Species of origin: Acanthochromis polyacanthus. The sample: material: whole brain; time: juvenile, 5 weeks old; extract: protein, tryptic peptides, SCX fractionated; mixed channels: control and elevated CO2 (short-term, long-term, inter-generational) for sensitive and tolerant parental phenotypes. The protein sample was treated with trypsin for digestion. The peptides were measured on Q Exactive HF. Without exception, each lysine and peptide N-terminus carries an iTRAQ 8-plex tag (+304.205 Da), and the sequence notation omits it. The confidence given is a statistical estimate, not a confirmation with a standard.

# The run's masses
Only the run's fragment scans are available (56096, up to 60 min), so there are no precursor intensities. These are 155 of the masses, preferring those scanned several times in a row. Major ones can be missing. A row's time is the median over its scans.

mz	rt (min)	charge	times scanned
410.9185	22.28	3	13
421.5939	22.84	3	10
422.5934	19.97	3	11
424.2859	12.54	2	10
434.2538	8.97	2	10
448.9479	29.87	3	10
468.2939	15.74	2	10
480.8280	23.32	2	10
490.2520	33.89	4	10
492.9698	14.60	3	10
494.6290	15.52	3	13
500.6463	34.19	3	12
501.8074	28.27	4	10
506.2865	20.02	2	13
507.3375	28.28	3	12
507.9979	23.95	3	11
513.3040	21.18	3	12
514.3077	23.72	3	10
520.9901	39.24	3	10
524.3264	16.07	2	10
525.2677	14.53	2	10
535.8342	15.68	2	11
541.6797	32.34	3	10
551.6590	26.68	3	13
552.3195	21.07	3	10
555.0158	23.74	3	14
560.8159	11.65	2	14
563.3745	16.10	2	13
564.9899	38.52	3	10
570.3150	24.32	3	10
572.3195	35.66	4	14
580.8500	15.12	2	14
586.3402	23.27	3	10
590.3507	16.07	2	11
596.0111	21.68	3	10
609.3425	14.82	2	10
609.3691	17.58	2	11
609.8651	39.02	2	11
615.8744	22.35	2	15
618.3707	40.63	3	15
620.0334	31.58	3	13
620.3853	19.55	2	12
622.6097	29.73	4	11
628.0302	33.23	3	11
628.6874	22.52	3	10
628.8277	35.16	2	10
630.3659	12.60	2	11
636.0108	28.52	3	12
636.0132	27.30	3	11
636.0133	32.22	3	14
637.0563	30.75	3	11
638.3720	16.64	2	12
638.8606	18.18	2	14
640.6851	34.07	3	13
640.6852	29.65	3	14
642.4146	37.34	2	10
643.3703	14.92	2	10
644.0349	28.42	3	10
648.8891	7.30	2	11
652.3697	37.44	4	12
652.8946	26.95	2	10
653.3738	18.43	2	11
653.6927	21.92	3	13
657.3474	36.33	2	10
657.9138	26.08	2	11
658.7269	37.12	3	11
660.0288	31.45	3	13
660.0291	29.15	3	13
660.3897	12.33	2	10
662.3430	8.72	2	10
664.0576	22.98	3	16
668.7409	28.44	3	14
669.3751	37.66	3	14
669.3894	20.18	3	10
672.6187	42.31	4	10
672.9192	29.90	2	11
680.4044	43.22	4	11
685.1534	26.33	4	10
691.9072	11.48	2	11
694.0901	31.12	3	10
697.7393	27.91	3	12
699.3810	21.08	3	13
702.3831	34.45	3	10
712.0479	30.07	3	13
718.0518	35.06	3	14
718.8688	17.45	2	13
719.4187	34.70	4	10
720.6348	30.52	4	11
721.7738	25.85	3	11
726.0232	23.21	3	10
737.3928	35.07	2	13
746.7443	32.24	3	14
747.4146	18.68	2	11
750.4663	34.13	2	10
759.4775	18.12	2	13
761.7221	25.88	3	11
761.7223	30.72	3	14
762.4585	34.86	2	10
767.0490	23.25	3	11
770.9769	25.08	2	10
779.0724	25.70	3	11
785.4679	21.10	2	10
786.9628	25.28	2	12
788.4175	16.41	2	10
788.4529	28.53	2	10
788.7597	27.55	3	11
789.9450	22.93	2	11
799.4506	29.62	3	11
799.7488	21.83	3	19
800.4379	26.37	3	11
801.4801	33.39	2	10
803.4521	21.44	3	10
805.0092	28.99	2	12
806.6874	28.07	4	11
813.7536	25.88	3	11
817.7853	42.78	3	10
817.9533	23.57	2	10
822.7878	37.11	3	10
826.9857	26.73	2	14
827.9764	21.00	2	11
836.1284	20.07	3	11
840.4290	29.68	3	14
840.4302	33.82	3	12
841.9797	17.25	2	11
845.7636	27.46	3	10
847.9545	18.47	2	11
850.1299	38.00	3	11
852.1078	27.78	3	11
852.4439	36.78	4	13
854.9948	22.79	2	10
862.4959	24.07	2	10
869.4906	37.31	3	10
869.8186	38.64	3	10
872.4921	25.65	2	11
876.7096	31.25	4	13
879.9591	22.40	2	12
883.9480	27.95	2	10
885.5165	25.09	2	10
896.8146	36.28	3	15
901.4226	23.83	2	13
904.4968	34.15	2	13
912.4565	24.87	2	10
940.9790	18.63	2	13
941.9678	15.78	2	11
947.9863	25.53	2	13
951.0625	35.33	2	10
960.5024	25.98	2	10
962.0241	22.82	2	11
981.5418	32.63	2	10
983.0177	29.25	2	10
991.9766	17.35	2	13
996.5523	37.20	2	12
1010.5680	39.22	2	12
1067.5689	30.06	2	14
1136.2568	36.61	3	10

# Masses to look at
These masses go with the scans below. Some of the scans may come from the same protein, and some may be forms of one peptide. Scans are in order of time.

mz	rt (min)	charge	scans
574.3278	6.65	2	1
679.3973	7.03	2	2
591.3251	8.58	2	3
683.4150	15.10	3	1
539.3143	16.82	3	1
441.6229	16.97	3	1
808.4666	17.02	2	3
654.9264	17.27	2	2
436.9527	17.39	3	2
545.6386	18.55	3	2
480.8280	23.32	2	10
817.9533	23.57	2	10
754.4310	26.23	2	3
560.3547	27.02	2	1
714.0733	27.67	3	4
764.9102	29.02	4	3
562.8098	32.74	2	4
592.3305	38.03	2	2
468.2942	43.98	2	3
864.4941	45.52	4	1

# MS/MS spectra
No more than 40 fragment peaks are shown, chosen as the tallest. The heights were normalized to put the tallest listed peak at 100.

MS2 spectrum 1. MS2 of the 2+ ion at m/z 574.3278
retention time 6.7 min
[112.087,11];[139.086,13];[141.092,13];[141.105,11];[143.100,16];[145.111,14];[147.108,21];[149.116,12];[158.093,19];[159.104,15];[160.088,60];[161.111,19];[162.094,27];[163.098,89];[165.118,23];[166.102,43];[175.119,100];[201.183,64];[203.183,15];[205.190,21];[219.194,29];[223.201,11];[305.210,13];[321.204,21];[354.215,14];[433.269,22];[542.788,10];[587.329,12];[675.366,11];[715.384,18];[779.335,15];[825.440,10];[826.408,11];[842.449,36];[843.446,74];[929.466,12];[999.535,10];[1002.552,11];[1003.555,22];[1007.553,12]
Best candidate: QQNAGGLR
Assignment confidence: 99%
Ions assigned:
ion	m/z
imm. R-NH3	112.087
y1-NH3	158.093
y1	175.119
whole tag	305.210
b1	433.269
y6	587.329
b3	675.366
y7	715.384
b6-H2O	842.449

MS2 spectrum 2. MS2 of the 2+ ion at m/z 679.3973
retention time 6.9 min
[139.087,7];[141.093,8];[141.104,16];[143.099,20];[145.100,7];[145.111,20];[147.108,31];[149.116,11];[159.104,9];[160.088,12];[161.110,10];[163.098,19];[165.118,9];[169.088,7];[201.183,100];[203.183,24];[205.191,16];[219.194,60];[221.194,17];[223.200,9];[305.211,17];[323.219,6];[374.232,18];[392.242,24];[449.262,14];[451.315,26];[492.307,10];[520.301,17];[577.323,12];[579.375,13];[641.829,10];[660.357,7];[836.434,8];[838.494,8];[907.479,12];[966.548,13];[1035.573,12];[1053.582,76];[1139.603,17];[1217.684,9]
Best candidate: SGAGTTGAK
Assignment confidence: 99%
Ions assigned:
ion	m/z
whole tag	305.211
b1	392.242
b2	449.262
y1	451.315
a3	492.307
b3	520.301
b4	577.323
y3	579.375
b5-H2O	660.357
b7	836.434
y6	838.494
b8	907.479
y8	966.548

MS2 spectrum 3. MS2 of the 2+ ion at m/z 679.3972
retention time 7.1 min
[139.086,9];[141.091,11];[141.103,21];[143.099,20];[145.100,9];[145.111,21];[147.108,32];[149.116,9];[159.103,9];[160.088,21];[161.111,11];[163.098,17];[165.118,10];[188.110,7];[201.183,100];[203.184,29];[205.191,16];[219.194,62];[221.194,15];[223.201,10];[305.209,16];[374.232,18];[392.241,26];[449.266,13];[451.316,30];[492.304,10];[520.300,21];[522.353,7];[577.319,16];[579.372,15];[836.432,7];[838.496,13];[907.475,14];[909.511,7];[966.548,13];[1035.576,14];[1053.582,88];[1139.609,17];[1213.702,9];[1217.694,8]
The same precursor as scan 2 and at about the same time. The peaks in common include that scan's b3, b4, b7, b8, y1, y3, y6 and y8.
Best candidate: SGAGTTGAK
Assignment confidence: 99%
Ions assigned:
ion	m/z
whole tag	305.209
b1	392.241
b2	449.266
y1	451.316
a3	492.304
b3	520.300
y2	522.353
b4	577.319
y3	579.372
b7	836.432
y6	838.496
b8	907.475
y8	966.548

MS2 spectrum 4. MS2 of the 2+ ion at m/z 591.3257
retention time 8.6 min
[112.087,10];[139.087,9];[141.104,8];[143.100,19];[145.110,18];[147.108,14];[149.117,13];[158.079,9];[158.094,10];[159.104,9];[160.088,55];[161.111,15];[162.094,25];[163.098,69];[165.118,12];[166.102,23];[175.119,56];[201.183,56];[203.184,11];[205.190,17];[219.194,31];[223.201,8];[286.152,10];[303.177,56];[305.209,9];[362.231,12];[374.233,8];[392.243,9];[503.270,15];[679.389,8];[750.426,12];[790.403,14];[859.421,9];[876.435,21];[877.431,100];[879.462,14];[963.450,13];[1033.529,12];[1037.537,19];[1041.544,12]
Best candidate: SSSLAEQR
Assignment confidence: 99%
Ions assigned:
ion	m/z
imm. R-NH3	112.087
y1-NH3	158.094
y1	175.119
y2-NH3	286.152
y2	303.177
whole tag	305.209
b1	392.243
b4	679.389
b5	750.426
y7	790.403
b6	879.462

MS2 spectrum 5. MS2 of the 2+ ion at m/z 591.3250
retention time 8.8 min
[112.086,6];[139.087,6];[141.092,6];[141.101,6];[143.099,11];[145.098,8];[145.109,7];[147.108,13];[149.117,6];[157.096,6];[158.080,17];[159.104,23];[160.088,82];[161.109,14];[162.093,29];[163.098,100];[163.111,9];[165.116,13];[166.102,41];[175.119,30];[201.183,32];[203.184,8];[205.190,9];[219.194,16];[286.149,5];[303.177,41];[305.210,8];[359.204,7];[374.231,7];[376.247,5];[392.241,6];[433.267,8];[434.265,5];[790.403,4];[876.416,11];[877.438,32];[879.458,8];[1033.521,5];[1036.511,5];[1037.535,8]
The same precursor as scan 4 and at about the same time. Recurring here: that scan's b1, b6, y1, y2 and y7.
Best candidate: SSSLAEQR
Assignment confidence: 90%
Ions assigned:
ion	m/z
imm. R-NH3	112.086
y1	175.119
y2-NH3	286.149
y2	303.177
whole tag	305.210
b1	392.241
y7	790.403
b6	879.458

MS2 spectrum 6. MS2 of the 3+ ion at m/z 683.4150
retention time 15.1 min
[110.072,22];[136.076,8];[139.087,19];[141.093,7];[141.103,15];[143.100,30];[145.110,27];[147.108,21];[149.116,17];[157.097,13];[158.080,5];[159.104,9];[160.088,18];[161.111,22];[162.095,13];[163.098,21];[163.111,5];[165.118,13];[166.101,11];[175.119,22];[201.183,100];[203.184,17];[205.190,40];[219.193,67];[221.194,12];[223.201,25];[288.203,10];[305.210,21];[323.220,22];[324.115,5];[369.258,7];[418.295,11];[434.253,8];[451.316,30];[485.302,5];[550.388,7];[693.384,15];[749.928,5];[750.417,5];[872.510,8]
Best candidate: KTMASSGNLVK
Assignment confidence: 90%
Ions assigned:
ion	m/z
whole tag	305.210
b1++	369.258
y1	451.316
b3++	485.302
y2	550.388
b8++	693.384
b9++	749.928

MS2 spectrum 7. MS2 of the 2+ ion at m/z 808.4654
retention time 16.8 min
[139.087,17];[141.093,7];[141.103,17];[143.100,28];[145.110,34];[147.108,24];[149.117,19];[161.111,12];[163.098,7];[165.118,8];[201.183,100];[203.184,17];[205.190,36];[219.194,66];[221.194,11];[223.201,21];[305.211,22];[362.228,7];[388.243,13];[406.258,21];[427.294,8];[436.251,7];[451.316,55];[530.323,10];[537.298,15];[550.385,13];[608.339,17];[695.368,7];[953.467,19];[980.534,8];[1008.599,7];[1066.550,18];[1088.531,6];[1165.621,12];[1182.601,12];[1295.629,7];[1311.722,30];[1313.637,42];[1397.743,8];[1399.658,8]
Best candidate: TMASSGNLVK
Assignment confidence: 99%
Ions assigned:
ion	m/z
whole tag	305.211
b1	406.258
y1	451.316
b2	537.298
y2	550.385
b3	608.339
b4	695.368
b7	953.467
y7	1008.599
b8	1066.550
b9	1165.621

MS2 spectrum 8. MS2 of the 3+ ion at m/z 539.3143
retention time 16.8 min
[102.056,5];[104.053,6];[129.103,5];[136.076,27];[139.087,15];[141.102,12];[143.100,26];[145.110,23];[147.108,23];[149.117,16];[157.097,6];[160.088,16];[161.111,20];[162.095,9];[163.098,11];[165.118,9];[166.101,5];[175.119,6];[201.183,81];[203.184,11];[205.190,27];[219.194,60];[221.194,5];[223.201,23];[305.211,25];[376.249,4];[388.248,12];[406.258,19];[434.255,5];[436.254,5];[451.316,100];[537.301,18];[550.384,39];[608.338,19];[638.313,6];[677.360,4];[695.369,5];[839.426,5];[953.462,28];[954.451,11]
The same neutral mass as scan 7, in a different charge state and at about the same time. Recurring here: that scan's b1, b2, b3, b4, b7, y1 and y2.
Best candidate: TMASSGNLVK
Assignment confidence: 99%
Ions assigned:
ion	m/z
imm. M	104.053
whole tag	305.211
b1	406.258
y1	451.316
b2	537.301
y2	550.384
b3	608.338
b4-H2O	677.360
b4	695.369
b6	839.426
b7	953.462

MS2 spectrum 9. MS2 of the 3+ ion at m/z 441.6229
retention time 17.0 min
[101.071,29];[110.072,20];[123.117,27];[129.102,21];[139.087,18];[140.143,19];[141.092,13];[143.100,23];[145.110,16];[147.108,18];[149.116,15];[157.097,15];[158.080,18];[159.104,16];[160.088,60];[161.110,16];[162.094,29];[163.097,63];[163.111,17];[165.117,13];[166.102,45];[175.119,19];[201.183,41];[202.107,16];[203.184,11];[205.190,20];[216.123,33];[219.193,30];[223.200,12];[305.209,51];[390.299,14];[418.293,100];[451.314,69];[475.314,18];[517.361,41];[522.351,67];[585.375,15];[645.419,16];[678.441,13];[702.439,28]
Best candidate: LVQGVAK
Assignment confidence: 99%
Ions assigned:
ion	m/z
imm. Q	101.071
whole tag	305.209
a1	390.299
b1	418.293
y1	451.314
b2	517.361
y2	522.351
b3	645.419
y4	678.441
b4	702.439

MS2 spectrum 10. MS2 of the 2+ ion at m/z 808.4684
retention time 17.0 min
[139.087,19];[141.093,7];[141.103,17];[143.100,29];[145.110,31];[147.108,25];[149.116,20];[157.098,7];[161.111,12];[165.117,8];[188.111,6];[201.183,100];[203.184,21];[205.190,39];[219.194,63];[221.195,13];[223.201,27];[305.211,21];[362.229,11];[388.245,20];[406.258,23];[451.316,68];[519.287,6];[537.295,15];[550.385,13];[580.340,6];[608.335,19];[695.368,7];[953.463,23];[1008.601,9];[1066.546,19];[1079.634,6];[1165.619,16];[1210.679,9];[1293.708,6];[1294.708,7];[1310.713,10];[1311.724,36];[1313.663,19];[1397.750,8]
Same neutral mass as scan 8, at another charge and at about the same time. The peaks in common include that scan's b1, b2, b3, b4, b7, y1 and y2.
Best candidate: TMASSGNLVK
Assignment confidence: 99%
Ions assigned:
ion	m/z
whole tag	305.211
b1	406.258
y1	451.316
b2-H2O	519.287
b2	537.295
y2	550.385
a3	580.340
b3	608.335
b4	695.368
b7	953.463
y7	1008.601
b8	1066.546
y8	1079.634
b9	1165.619
y9	1210.679

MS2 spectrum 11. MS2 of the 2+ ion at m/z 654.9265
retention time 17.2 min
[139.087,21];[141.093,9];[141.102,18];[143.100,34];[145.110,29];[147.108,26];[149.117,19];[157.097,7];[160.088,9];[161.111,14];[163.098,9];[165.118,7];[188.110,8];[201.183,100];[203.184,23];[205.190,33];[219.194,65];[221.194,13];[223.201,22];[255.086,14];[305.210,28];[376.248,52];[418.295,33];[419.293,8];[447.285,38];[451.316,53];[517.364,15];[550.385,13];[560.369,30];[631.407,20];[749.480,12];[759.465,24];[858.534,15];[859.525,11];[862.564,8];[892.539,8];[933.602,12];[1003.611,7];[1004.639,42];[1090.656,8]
Best candidate: AALAQVK
Assignment confidence: 99%
Ions assigned:
ion	m/z
whole tag	305.210
b1	376.248
a2	419.293
b2	447.285
y1	451.316
y2	550.385
b3	560.369
b4	631.407
y4	749.480
b5	759.465
b6	858.534
y5	862.564
y6	933.602

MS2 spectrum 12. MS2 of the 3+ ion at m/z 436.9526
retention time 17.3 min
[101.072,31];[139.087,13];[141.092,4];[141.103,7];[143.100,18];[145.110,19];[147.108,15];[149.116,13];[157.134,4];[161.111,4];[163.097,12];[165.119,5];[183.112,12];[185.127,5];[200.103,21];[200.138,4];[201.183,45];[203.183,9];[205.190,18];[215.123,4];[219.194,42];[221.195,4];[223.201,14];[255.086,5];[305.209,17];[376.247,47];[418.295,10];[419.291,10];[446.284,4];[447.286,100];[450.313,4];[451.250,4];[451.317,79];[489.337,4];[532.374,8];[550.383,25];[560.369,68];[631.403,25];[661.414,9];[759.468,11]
Same neutral mass as scan 11, in a different charge state and at about the same time. The peaks in common include scan 11's b1, b2, b3, b4, b5, y1 and y2.
Best candidate: AALAQVK
Assignment confidence: 99%
Ions assigned:
ion	m/z
imm. Q	101.072
int(AL-CO)	157.134
int(AL)	185.127
int(AQ)	200.103
whole tag	305.209
b1	376.247
a2	419.291
b2	447.286
y1	451.317
a3	532.374
y2	550.383
b3	560.369
b4	631.403
y3-NH3	661.414
b5	759.468

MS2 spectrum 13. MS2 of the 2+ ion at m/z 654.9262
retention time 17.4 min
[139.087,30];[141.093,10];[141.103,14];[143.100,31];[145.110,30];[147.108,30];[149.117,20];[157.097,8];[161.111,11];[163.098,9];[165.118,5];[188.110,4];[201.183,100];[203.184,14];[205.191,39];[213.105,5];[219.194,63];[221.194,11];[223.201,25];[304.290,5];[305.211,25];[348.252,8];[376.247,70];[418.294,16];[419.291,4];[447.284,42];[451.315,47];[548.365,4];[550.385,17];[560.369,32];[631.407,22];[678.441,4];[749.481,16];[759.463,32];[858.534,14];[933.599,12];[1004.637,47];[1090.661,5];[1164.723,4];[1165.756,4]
Same precursor as scan 11 and at about the same time. The peaks in common include that scan's b3, b4, b5, b6, y1, y2, y4 and y6.
Best candidate: AALAQVK
Assignment confidence: 99%
Ions assigned:
ion	m/z
whole tag	305.211
a1	348.252
b1	376.247
a2	419.291
b2	447.284
y1	451.315
y2	550.385
b3	560.369
b4	631.407
y3	678.441
y4	749.481
b5	759.463
b6	858.534
y6	933.599

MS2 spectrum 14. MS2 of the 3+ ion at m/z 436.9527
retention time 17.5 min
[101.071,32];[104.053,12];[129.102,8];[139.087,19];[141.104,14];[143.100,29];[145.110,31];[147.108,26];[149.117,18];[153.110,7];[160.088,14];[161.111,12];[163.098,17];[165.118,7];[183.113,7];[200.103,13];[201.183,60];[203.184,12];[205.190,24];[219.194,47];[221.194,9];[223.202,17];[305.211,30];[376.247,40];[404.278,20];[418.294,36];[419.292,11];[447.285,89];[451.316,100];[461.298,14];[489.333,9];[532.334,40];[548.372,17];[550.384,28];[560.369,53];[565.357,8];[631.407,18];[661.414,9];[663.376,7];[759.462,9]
Same precursor as scan 12 and at about the same time. Shared peaks include scan 12's b1, b2, b3, b4, b5, y1 and y2.
Best candidate: AALAQVK
Assignment confidence: 99%
Ions assigned:
ion	m/z
imm. Q	101.071
whole tag	305.211
b1	376.247
a2	419.292
b2	447.285
y1	451.316
y2	550.384
b3	560.369
b4	631.407
y3-NH3	661.414
b5	759.462

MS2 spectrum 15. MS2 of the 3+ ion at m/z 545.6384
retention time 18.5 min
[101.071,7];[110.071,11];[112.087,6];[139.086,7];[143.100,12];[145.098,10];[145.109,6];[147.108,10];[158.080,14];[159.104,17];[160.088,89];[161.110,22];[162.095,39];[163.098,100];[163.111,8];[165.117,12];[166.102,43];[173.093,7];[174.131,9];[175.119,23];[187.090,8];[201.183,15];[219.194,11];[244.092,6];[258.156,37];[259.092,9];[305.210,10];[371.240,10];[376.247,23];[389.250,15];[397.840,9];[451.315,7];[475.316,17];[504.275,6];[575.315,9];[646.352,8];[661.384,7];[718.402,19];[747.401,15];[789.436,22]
Best candidate: AVADGAVTAADLTR
Assignment confidence: 99%
Ions assigned:
ion	m/z
imm. R-NH3	112.087
y1	175.119
int(ADG)	244.092
y2-H2O	258.156
whole tag	305.210
y3-H2O	371.240
b1	376.247
y3	389.250
b2	475.316
y4	504.275
y5	575.315
y6	646.352
b4	661.384
b5	718.402
y7	747.401
b6	789.436

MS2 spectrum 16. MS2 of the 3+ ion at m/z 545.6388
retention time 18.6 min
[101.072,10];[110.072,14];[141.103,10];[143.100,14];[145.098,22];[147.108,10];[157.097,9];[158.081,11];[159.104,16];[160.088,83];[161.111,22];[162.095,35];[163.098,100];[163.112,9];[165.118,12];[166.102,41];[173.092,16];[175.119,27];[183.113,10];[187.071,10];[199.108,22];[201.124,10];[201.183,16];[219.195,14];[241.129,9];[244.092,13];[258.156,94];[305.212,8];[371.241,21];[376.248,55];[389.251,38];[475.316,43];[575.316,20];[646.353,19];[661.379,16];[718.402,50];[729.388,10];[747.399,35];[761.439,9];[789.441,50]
The same precursor as scan 15 and at about the same time. The peaks in common include scan 15's b4, b5, b6, y1, y3, y5, y6 and y7.
Best candidate: AVADGAVTAADLTR
Assignment confidence: 99%
Ions assigned:
ion	m/z
int(TA-CO)	145.098
int(TA)	173.092
y1	175.119
int(VT-H2O)	183.113
int(AD)	187.071
int(VT)	201.124
int(ADG)	244.092
y2-H2O	258.156
whole tag	305.212
y3-H2O	371.241
b1	376.248
y3	389.251
b2	475.316
y5	575.316
y6	646.353
b4	661.379
b5	718.402
y7-H2O	729.388
y7	747.399
b6	789.441

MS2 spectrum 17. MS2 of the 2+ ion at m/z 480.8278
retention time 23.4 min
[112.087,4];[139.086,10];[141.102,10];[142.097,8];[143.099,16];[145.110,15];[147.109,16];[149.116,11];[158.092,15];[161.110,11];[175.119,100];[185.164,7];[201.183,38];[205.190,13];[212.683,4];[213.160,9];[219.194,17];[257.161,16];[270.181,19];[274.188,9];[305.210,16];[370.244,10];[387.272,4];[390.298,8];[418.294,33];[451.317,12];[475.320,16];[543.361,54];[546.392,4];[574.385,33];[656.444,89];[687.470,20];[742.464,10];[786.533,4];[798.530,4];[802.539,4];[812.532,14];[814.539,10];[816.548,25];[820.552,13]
Best candidate: no reliable match

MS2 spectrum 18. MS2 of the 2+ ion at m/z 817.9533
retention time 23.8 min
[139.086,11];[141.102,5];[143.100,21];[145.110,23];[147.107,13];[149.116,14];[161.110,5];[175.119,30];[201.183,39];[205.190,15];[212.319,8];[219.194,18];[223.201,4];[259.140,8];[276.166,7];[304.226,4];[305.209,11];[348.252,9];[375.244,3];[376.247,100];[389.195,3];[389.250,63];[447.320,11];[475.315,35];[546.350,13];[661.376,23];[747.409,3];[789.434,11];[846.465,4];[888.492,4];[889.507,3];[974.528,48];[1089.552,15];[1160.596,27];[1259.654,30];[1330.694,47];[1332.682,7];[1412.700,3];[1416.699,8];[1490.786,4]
Same neutral mass as scan 15, in a different charge state, but 5 min later. The peaks in common include scan 15's b1, b2, b4, b6, y1, y3 and y7.
Best candidate: AVADGAVTAADLTR
Assignment confidence: 99%
Ions assigned:
ion	m/z
y1	175.119
y2-NH3	259.140
y2	276.166
whole tag	305.209
a1	348.252
b1	376.247
y3	389.250
a2	447.320
b2	475.315
b3	546.350
b4	661.376
y7	747.409
b6	789.434
y8	846.465
b7	888.492
y10	974.528
y11	1089.552
y12	1160.596
y13	1259.654

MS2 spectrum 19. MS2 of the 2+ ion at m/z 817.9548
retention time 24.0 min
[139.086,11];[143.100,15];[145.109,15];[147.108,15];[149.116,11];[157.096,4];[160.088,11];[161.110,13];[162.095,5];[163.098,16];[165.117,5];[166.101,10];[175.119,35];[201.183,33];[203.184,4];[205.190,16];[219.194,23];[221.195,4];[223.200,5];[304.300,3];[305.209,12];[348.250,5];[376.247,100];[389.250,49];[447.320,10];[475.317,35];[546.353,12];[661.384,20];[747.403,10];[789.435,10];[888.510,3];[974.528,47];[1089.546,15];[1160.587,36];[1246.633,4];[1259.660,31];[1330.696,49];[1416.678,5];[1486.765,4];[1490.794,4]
Same neutral mass as scan 16, in a different charge state, but 5 min later. The peaks in common include that scan's b1, b2, b4, b6, y1, y3 and y7.
Best candidate: AVADGAVTAADLTR
Assignment confidence: 99%
Ions assigned:
ion	m/z
y1	175.119
a1	348.250
b1	376.247
y3	389.250
a2	447.320
b2	475.317
b3	546.353
b4	661.384
y7	747.403
b6	789.435
b7	888.510
y10	974.528
y11	1089.546
y12	1160.587
b11	1246.633
y13	1259.660

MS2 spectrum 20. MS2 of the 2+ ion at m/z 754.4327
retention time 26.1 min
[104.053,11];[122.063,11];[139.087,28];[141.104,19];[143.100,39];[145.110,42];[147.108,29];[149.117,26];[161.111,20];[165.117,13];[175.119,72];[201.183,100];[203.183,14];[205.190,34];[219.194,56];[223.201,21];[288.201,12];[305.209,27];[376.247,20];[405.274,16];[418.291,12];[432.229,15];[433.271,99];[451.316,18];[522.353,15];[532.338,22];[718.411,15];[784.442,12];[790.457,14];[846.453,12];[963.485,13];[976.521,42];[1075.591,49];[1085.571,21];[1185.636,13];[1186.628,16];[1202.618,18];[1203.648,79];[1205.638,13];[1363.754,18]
Best candidate: QVGEQFLNIR
Assignment confidence: 99%
Ions assigned:
ion	m/z
y1	175.119
y2	288.201
a1	405.274
b1	433.271
b2	532.338
b4	718.411
y6	790.457
b5	846.453
y8	976.521
y9	1075.591

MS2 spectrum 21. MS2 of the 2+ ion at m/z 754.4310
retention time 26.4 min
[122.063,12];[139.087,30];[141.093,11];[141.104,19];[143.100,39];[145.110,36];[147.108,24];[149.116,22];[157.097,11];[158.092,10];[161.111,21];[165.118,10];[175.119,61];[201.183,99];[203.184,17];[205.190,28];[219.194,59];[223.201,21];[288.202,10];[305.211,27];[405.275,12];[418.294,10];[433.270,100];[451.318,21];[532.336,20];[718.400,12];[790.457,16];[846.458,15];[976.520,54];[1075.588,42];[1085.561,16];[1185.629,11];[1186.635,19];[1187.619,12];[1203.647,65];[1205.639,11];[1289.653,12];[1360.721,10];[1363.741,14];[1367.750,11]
Same precursor as scan 20 and at about the same time. The peaks in common include that scan's b2, b4, b5, y1, y2, y6, y8 and y9.
Best candidate: QVGEQFLNIR
Assignment confidence: 99%
Ions assigned:
ion	m/z
y1-NH3	158.092
y1	175.119
y2	288.202
whole tag	305.211
a1	405.275
b1	433.270
b2	532.336
b4	718.400
y6	790.457
b5	846.458
y8	976.520
y9	1075.588

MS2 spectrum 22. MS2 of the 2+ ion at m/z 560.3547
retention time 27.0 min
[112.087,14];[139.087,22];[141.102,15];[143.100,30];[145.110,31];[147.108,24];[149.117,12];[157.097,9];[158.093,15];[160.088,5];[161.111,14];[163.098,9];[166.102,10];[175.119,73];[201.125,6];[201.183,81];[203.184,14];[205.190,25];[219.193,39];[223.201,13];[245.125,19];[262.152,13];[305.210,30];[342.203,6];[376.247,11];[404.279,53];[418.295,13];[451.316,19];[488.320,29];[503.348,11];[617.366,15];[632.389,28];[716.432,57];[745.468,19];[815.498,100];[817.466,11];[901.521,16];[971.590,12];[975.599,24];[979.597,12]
Best candidate: VVELISR
Assignment confidence: 95%
Ions assigned:
ion	m/z
imm. R-NH3	112.087
y1-NH3	158.093
y1	175.119
y2-NH3	245.125
y2	262.152
whole tag	305.210
int(VEL)	342.203
b1	404.279
y4	488.320
b2	503.348
y5	617.366
b3	632.389
y6	716.432
b4	745.468

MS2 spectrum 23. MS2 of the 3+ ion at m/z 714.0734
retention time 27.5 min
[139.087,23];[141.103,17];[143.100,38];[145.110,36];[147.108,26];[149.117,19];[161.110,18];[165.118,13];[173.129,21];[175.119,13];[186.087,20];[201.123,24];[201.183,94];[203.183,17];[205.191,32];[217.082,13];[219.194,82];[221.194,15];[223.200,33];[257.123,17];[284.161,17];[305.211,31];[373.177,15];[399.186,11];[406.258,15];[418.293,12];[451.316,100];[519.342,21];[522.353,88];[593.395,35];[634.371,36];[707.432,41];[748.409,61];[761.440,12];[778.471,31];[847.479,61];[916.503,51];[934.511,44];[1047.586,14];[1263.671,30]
Best candidate: TIDNVSLTDVANAAK
Assignment confidence: 99%
Ions assigned:
ion	m/z
int(SL-CO)	173.129
int(AN)	186.087
int(SL)	201.123
int(TD)	217.082
int(ANA)	257.123
whole tag	305.211
b1	406.258
y1	451.316
b2	519.342
y2	522.353
y3	593.395
b3	634.371
y4	707.432
b4	748.409
y5-NH3	761.440
y5	778.471
b5	847.479
b6-H2O	916.503
b6	934.511
b7	1047.586
b9	1263.671

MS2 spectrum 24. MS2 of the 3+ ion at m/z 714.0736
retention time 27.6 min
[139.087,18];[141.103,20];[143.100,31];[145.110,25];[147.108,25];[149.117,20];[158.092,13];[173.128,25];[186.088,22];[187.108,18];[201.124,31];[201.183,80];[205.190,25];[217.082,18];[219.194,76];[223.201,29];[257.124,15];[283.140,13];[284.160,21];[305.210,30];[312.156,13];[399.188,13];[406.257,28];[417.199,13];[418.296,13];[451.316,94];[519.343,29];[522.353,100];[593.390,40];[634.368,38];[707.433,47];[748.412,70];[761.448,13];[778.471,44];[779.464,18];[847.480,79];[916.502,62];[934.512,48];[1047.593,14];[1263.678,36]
Same precursor as scan 23 and at about the same time. Recurring here: scan 23's b6, b7, b9, y1, y2, y3, y4 and y5.
Best candidate: TIDNVSLTDVANAAK
Assignment confidence: 99%
Ions assigned:
ion	m/z
int(AN-CO)	158.092
int(SL-CO)	173.128
int(AN)	186.088
int(VS)	187.108
int(SL)	201.124
int(TD)	217.082
int(ANA)	257.124
whole tag	305.210
b1	406.257
int(SLTD)	417.199
y1	451.316
b2	519.343
y2	522.353
y3	593.390
b3	634.368
y4	707.433
b4	748.412
y5-NH3	761.448
y5	778.471
b5	847.480
b6-H2O	916.502
b6	934.512
b7	1047.593
b9	1263.678

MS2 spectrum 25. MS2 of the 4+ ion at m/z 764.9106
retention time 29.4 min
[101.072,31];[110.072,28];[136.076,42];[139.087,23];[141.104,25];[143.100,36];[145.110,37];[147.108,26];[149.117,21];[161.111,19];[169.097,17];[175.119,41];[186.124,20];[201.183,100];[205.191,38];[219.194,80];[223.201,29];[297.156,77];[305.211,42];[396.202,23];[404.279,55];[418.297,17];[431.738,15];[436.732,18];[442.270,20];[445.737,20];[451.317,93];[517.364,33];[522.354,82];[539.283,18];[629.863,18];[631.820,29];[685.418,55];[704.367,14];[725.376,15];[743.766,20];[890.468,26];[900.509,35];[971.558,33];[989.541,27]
Best candidate: HFDSVVGTDVSPAQLEVASQYAK
Assignment confidence: 99%
Ions assigned:
ion	m/z
imm. Q	101.072
imm. H	110.072
imm. Y	136.076
int(PAQ)	297.156
whole tag	305.211
b4++	396.202
b5-H2O++	436.732
b1	442.270
b5++	445.737
y1	451.317
y2	522.354
int(PAQLE)	539.283
b9++	631.820
y3	685.418
b3	704.367
b5	890.468
y5	900.509
b6	989.541

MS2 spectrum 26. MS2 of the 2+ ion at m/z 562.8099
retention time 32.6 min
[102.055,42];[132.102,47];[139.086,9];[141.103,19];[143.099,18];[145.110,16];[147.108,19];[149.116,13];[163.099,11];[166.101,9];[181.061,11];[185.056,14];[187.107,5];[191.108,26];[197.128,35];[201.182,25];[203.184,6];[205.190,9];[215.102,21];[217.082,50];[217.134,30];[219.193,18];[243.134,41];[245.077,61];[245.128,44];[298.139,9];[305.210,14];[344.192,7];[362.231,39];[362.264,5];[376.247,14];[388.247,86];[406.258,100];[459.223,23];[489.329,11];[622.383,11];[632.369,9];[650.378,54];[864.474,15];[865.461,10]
Best candidate: TPFVDEI
Assignment confidence: 98%
Ions assigned:
ion	m/z
imm. E	102.055
y1	132.102
y2-H2O	243.134
b1	406.258
int(PFVD)	459.223
a3	622.383
b3-H2O	632.369
b3	650.378
b5	864.474

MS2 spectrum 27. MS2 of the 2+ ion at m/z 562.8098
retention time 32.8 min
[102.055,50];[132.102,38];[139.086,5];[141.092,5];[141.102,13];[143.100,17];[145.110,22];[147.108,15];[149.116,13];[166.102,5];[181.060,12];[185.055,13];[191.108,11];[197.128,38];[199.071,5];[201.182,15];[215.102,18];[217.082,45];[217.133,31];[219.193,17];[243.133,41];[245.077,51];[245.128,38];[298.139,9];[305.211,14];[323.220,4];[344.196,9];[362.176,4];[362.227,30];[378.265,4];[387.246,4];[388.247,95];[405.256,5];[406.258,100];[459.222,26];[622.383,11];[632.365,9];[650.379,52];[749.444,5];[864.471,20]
The same precursor as scan 26 and at about the same time. The peaks in common include that scan's b1, b3, b5 and y1.
Best candidate: TPFVDEI
Assignment confidence: 99%
Ions assigned:
ion	m/z
imm. E	102.055
y1	132.102
y2-H2O	243.133
whole tag	305.211
int(PFV)	344.196
a1	378.265
b1	406.258
int(PFVD)	459.222
a3	622.383
b3-H2O	632.365
b3	650.379
b4	749.444
b5	864.471

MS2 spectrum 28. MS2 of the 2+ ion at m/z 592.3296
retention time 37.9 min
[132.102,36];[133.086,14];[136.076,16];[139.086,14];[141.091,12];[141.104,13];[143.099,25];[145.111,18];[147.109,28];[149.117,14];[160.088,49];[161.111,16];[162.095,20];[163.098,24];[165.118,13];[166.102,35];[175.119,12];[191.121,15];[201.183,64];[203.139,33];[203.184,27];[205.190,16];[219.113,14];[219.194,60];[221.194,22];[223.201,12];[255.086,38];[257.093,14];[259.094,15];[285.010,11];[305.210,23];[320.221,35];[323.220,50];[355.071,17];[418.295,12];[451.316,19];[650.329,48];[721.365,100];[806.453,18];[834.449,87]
Best candidate: TEDALFAL
Assignment confidence: 99%
Ions assigned:
ion	m/z
y1	132.102
y2	203.139
whole tag	305.210
b3	650.329
b4	721.365
a5	806.453
b5	834.449

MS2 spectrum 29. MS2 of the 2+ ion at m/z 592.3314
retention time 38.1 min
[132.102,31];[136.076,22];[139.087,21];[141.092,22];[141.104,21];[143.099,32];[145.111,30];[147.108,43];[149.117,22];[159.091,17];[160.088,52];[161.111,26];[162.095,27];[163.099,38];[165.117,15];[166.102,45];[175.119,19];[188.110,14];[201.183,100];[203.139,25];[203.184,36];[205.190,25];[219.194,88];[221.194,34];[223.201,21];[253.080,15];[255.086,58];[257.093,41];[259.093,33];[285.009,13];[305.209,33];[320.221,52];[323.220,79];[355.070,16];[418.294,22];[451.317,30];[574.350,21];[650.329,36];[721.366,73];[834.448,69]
Same precursor as scan 28 and at about the same time. Shared peaks include scan 28's b3, b4, b5, y1 and y2.
Best candidate: TEDALFAL
Assignment confidence: 99%
Ions assigned:
ion	m/z
y1	132.102
y2	203.139
b3	650.329
b4	721.366
b5	834.448

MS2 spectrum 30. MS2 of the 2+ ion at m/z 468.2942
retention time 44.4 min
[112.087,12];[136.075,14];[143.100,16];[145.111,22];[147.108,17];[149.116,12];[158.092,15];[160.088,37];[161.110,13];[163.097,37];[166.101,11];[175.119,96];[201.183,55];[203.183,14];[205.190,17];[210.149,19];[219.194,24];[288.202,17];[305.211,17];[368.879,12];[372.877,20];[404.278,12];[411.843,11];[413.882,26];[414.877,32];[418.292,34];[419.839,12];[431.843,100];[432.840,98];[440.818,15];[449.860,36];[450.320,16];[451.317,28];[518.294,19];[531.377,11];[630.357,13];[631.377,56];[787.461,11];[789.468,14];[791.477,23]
Best candidate: no reliable match

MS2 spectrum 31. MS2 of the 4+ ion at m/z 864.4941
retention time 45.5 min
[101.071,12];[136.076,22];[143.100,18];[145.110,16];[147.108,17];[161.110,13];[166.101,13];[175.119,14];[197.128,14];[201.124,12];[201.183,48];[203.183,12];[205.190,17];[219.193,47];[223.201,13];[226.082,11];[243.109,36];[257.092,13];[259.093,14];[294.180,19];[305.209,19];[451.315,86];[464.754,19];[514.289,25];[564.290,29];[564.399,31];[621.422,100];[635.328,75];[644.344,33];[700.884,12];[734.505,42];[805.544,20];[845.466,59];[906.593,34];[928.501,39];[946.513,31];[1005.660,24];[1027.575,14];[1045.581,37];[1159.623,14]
Best candidate: no peptide assigned
Some peaks fit a peptide that may have been co-isolated: SGDAPITVNQLGAAYVSATTGAVVTALGLK [z=4] - y1 451.315, b3 564.290, y2 564.399, y3 621.422, b4 635.328, y4 734.505, y5 805.544, b6 845.466, y6 906.593, b7 946.513, y7 1005.660, b8 1045.581, b9 1159.623

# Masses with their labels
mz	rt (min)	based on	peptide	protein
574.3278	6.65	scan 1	QQNAGGLR	Target of myb1 like 2 membrane trafficking protein (A0A3Q1HZ21)
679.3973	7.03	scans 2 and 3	SGAGTTGAK	Ubiquinol-cytochrome c reductase core protein 2b (A0A3Q1GZ43)
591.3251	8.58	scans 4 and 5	SSSLAEQR	Target of myb1 like 2 membrane trafficking protein (A0A3Q1HZ21)
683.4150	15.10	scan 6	KTMASSGNLVK	Ubiquinol-cytochrome c reductase core protein 2b (A0A3Q1GZ43)
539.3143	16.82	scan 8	TMASSGNLVK	Ubiquinol-cytochrome c reductase core protein 2b (A0A3Q1GZ43)
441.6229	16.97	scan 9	LVQGVAK	Ubiquinol-cytochrome c reductase core protein 2b (A0A3Q1GZ43)
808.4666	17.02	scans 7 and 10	TMASSGNLVK	Ubiquinol-cytochrome c reductase core protein 2b (A0A3Q1GZ43)
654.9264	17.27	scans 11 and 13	AALAQVK	Ubiquinol-cytochrome c reductase core protein 2b (A0A3Q1GZ43)
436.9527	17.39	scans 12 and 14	AALAQVK	Ubiquinol-cytochrome c reductase core protein 2b (A0A3Q1GZ43)
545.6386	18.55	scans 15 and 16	AVADGAVTAADLTR	Ubiquinol-cytochrome c reductase core protein 2b (A0A3Q1GZ43)
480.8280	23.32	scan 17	unknown	-
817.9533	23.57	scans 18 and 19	AVADGAVTAADLTR	Ubiquinol-cytochrome c reductase core protein 2b (A0A3Q1GZ43)
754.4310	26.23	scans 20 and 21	QVGEQFLNIR	Ubiquinol-cytochrome c reductase core protein 2b (A0A3Q1GZ43)
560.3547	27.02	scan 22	VVELISR	Target of myb1 like 2 membrane trafficking protein (A0A3Q1HZ21)
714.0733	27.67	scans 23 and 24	TIDNVSLTDVANAAK	Ubiquinol-cytochrome c reductase core protein 2b (A0A3Q1GZ43)
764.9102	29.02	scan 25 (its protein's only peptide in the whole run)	HFDSVVGTDVSPAQLEVASQYAK	Zgc:162780 (A0A3Q1G2W8) (rests on one peptide)
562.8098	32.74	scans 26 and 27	TPFVDEI	Ubiquinol-cytochrome c reductase core protein 2b (A0A3Q1GZ43)
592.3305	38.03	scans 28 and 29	TEDALFAL	Target of myb1 like 2 membrane trafficking protein (A0A3Q1HZ21)
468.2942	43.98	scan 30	unknown	-
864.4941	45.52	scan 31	unknown	-

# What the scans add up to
- Scans 1, 4, 5, 22, 28 and 29: 4 peptides of Target of myb1 like 2 membrane trafficking protein (A0A3Q1HZ21). These scans cover residues 268-274, 399-406, 428-435 and 532-539 of its 539 residues.
- Scans 2, 3, 6, 7, 8, 9, 10, 11, 12, 13, 14, 15, 16, 18, 19, 20, 21, 23, 24, 26 and 27: 9 peptides of Ubiquinol-cytochrome c reductase core protein 2b (A0A3Q1GZ43). These scans cover residues 227-245, 304-310, 348-368, 409-423 and 430-447 of its 447 residues.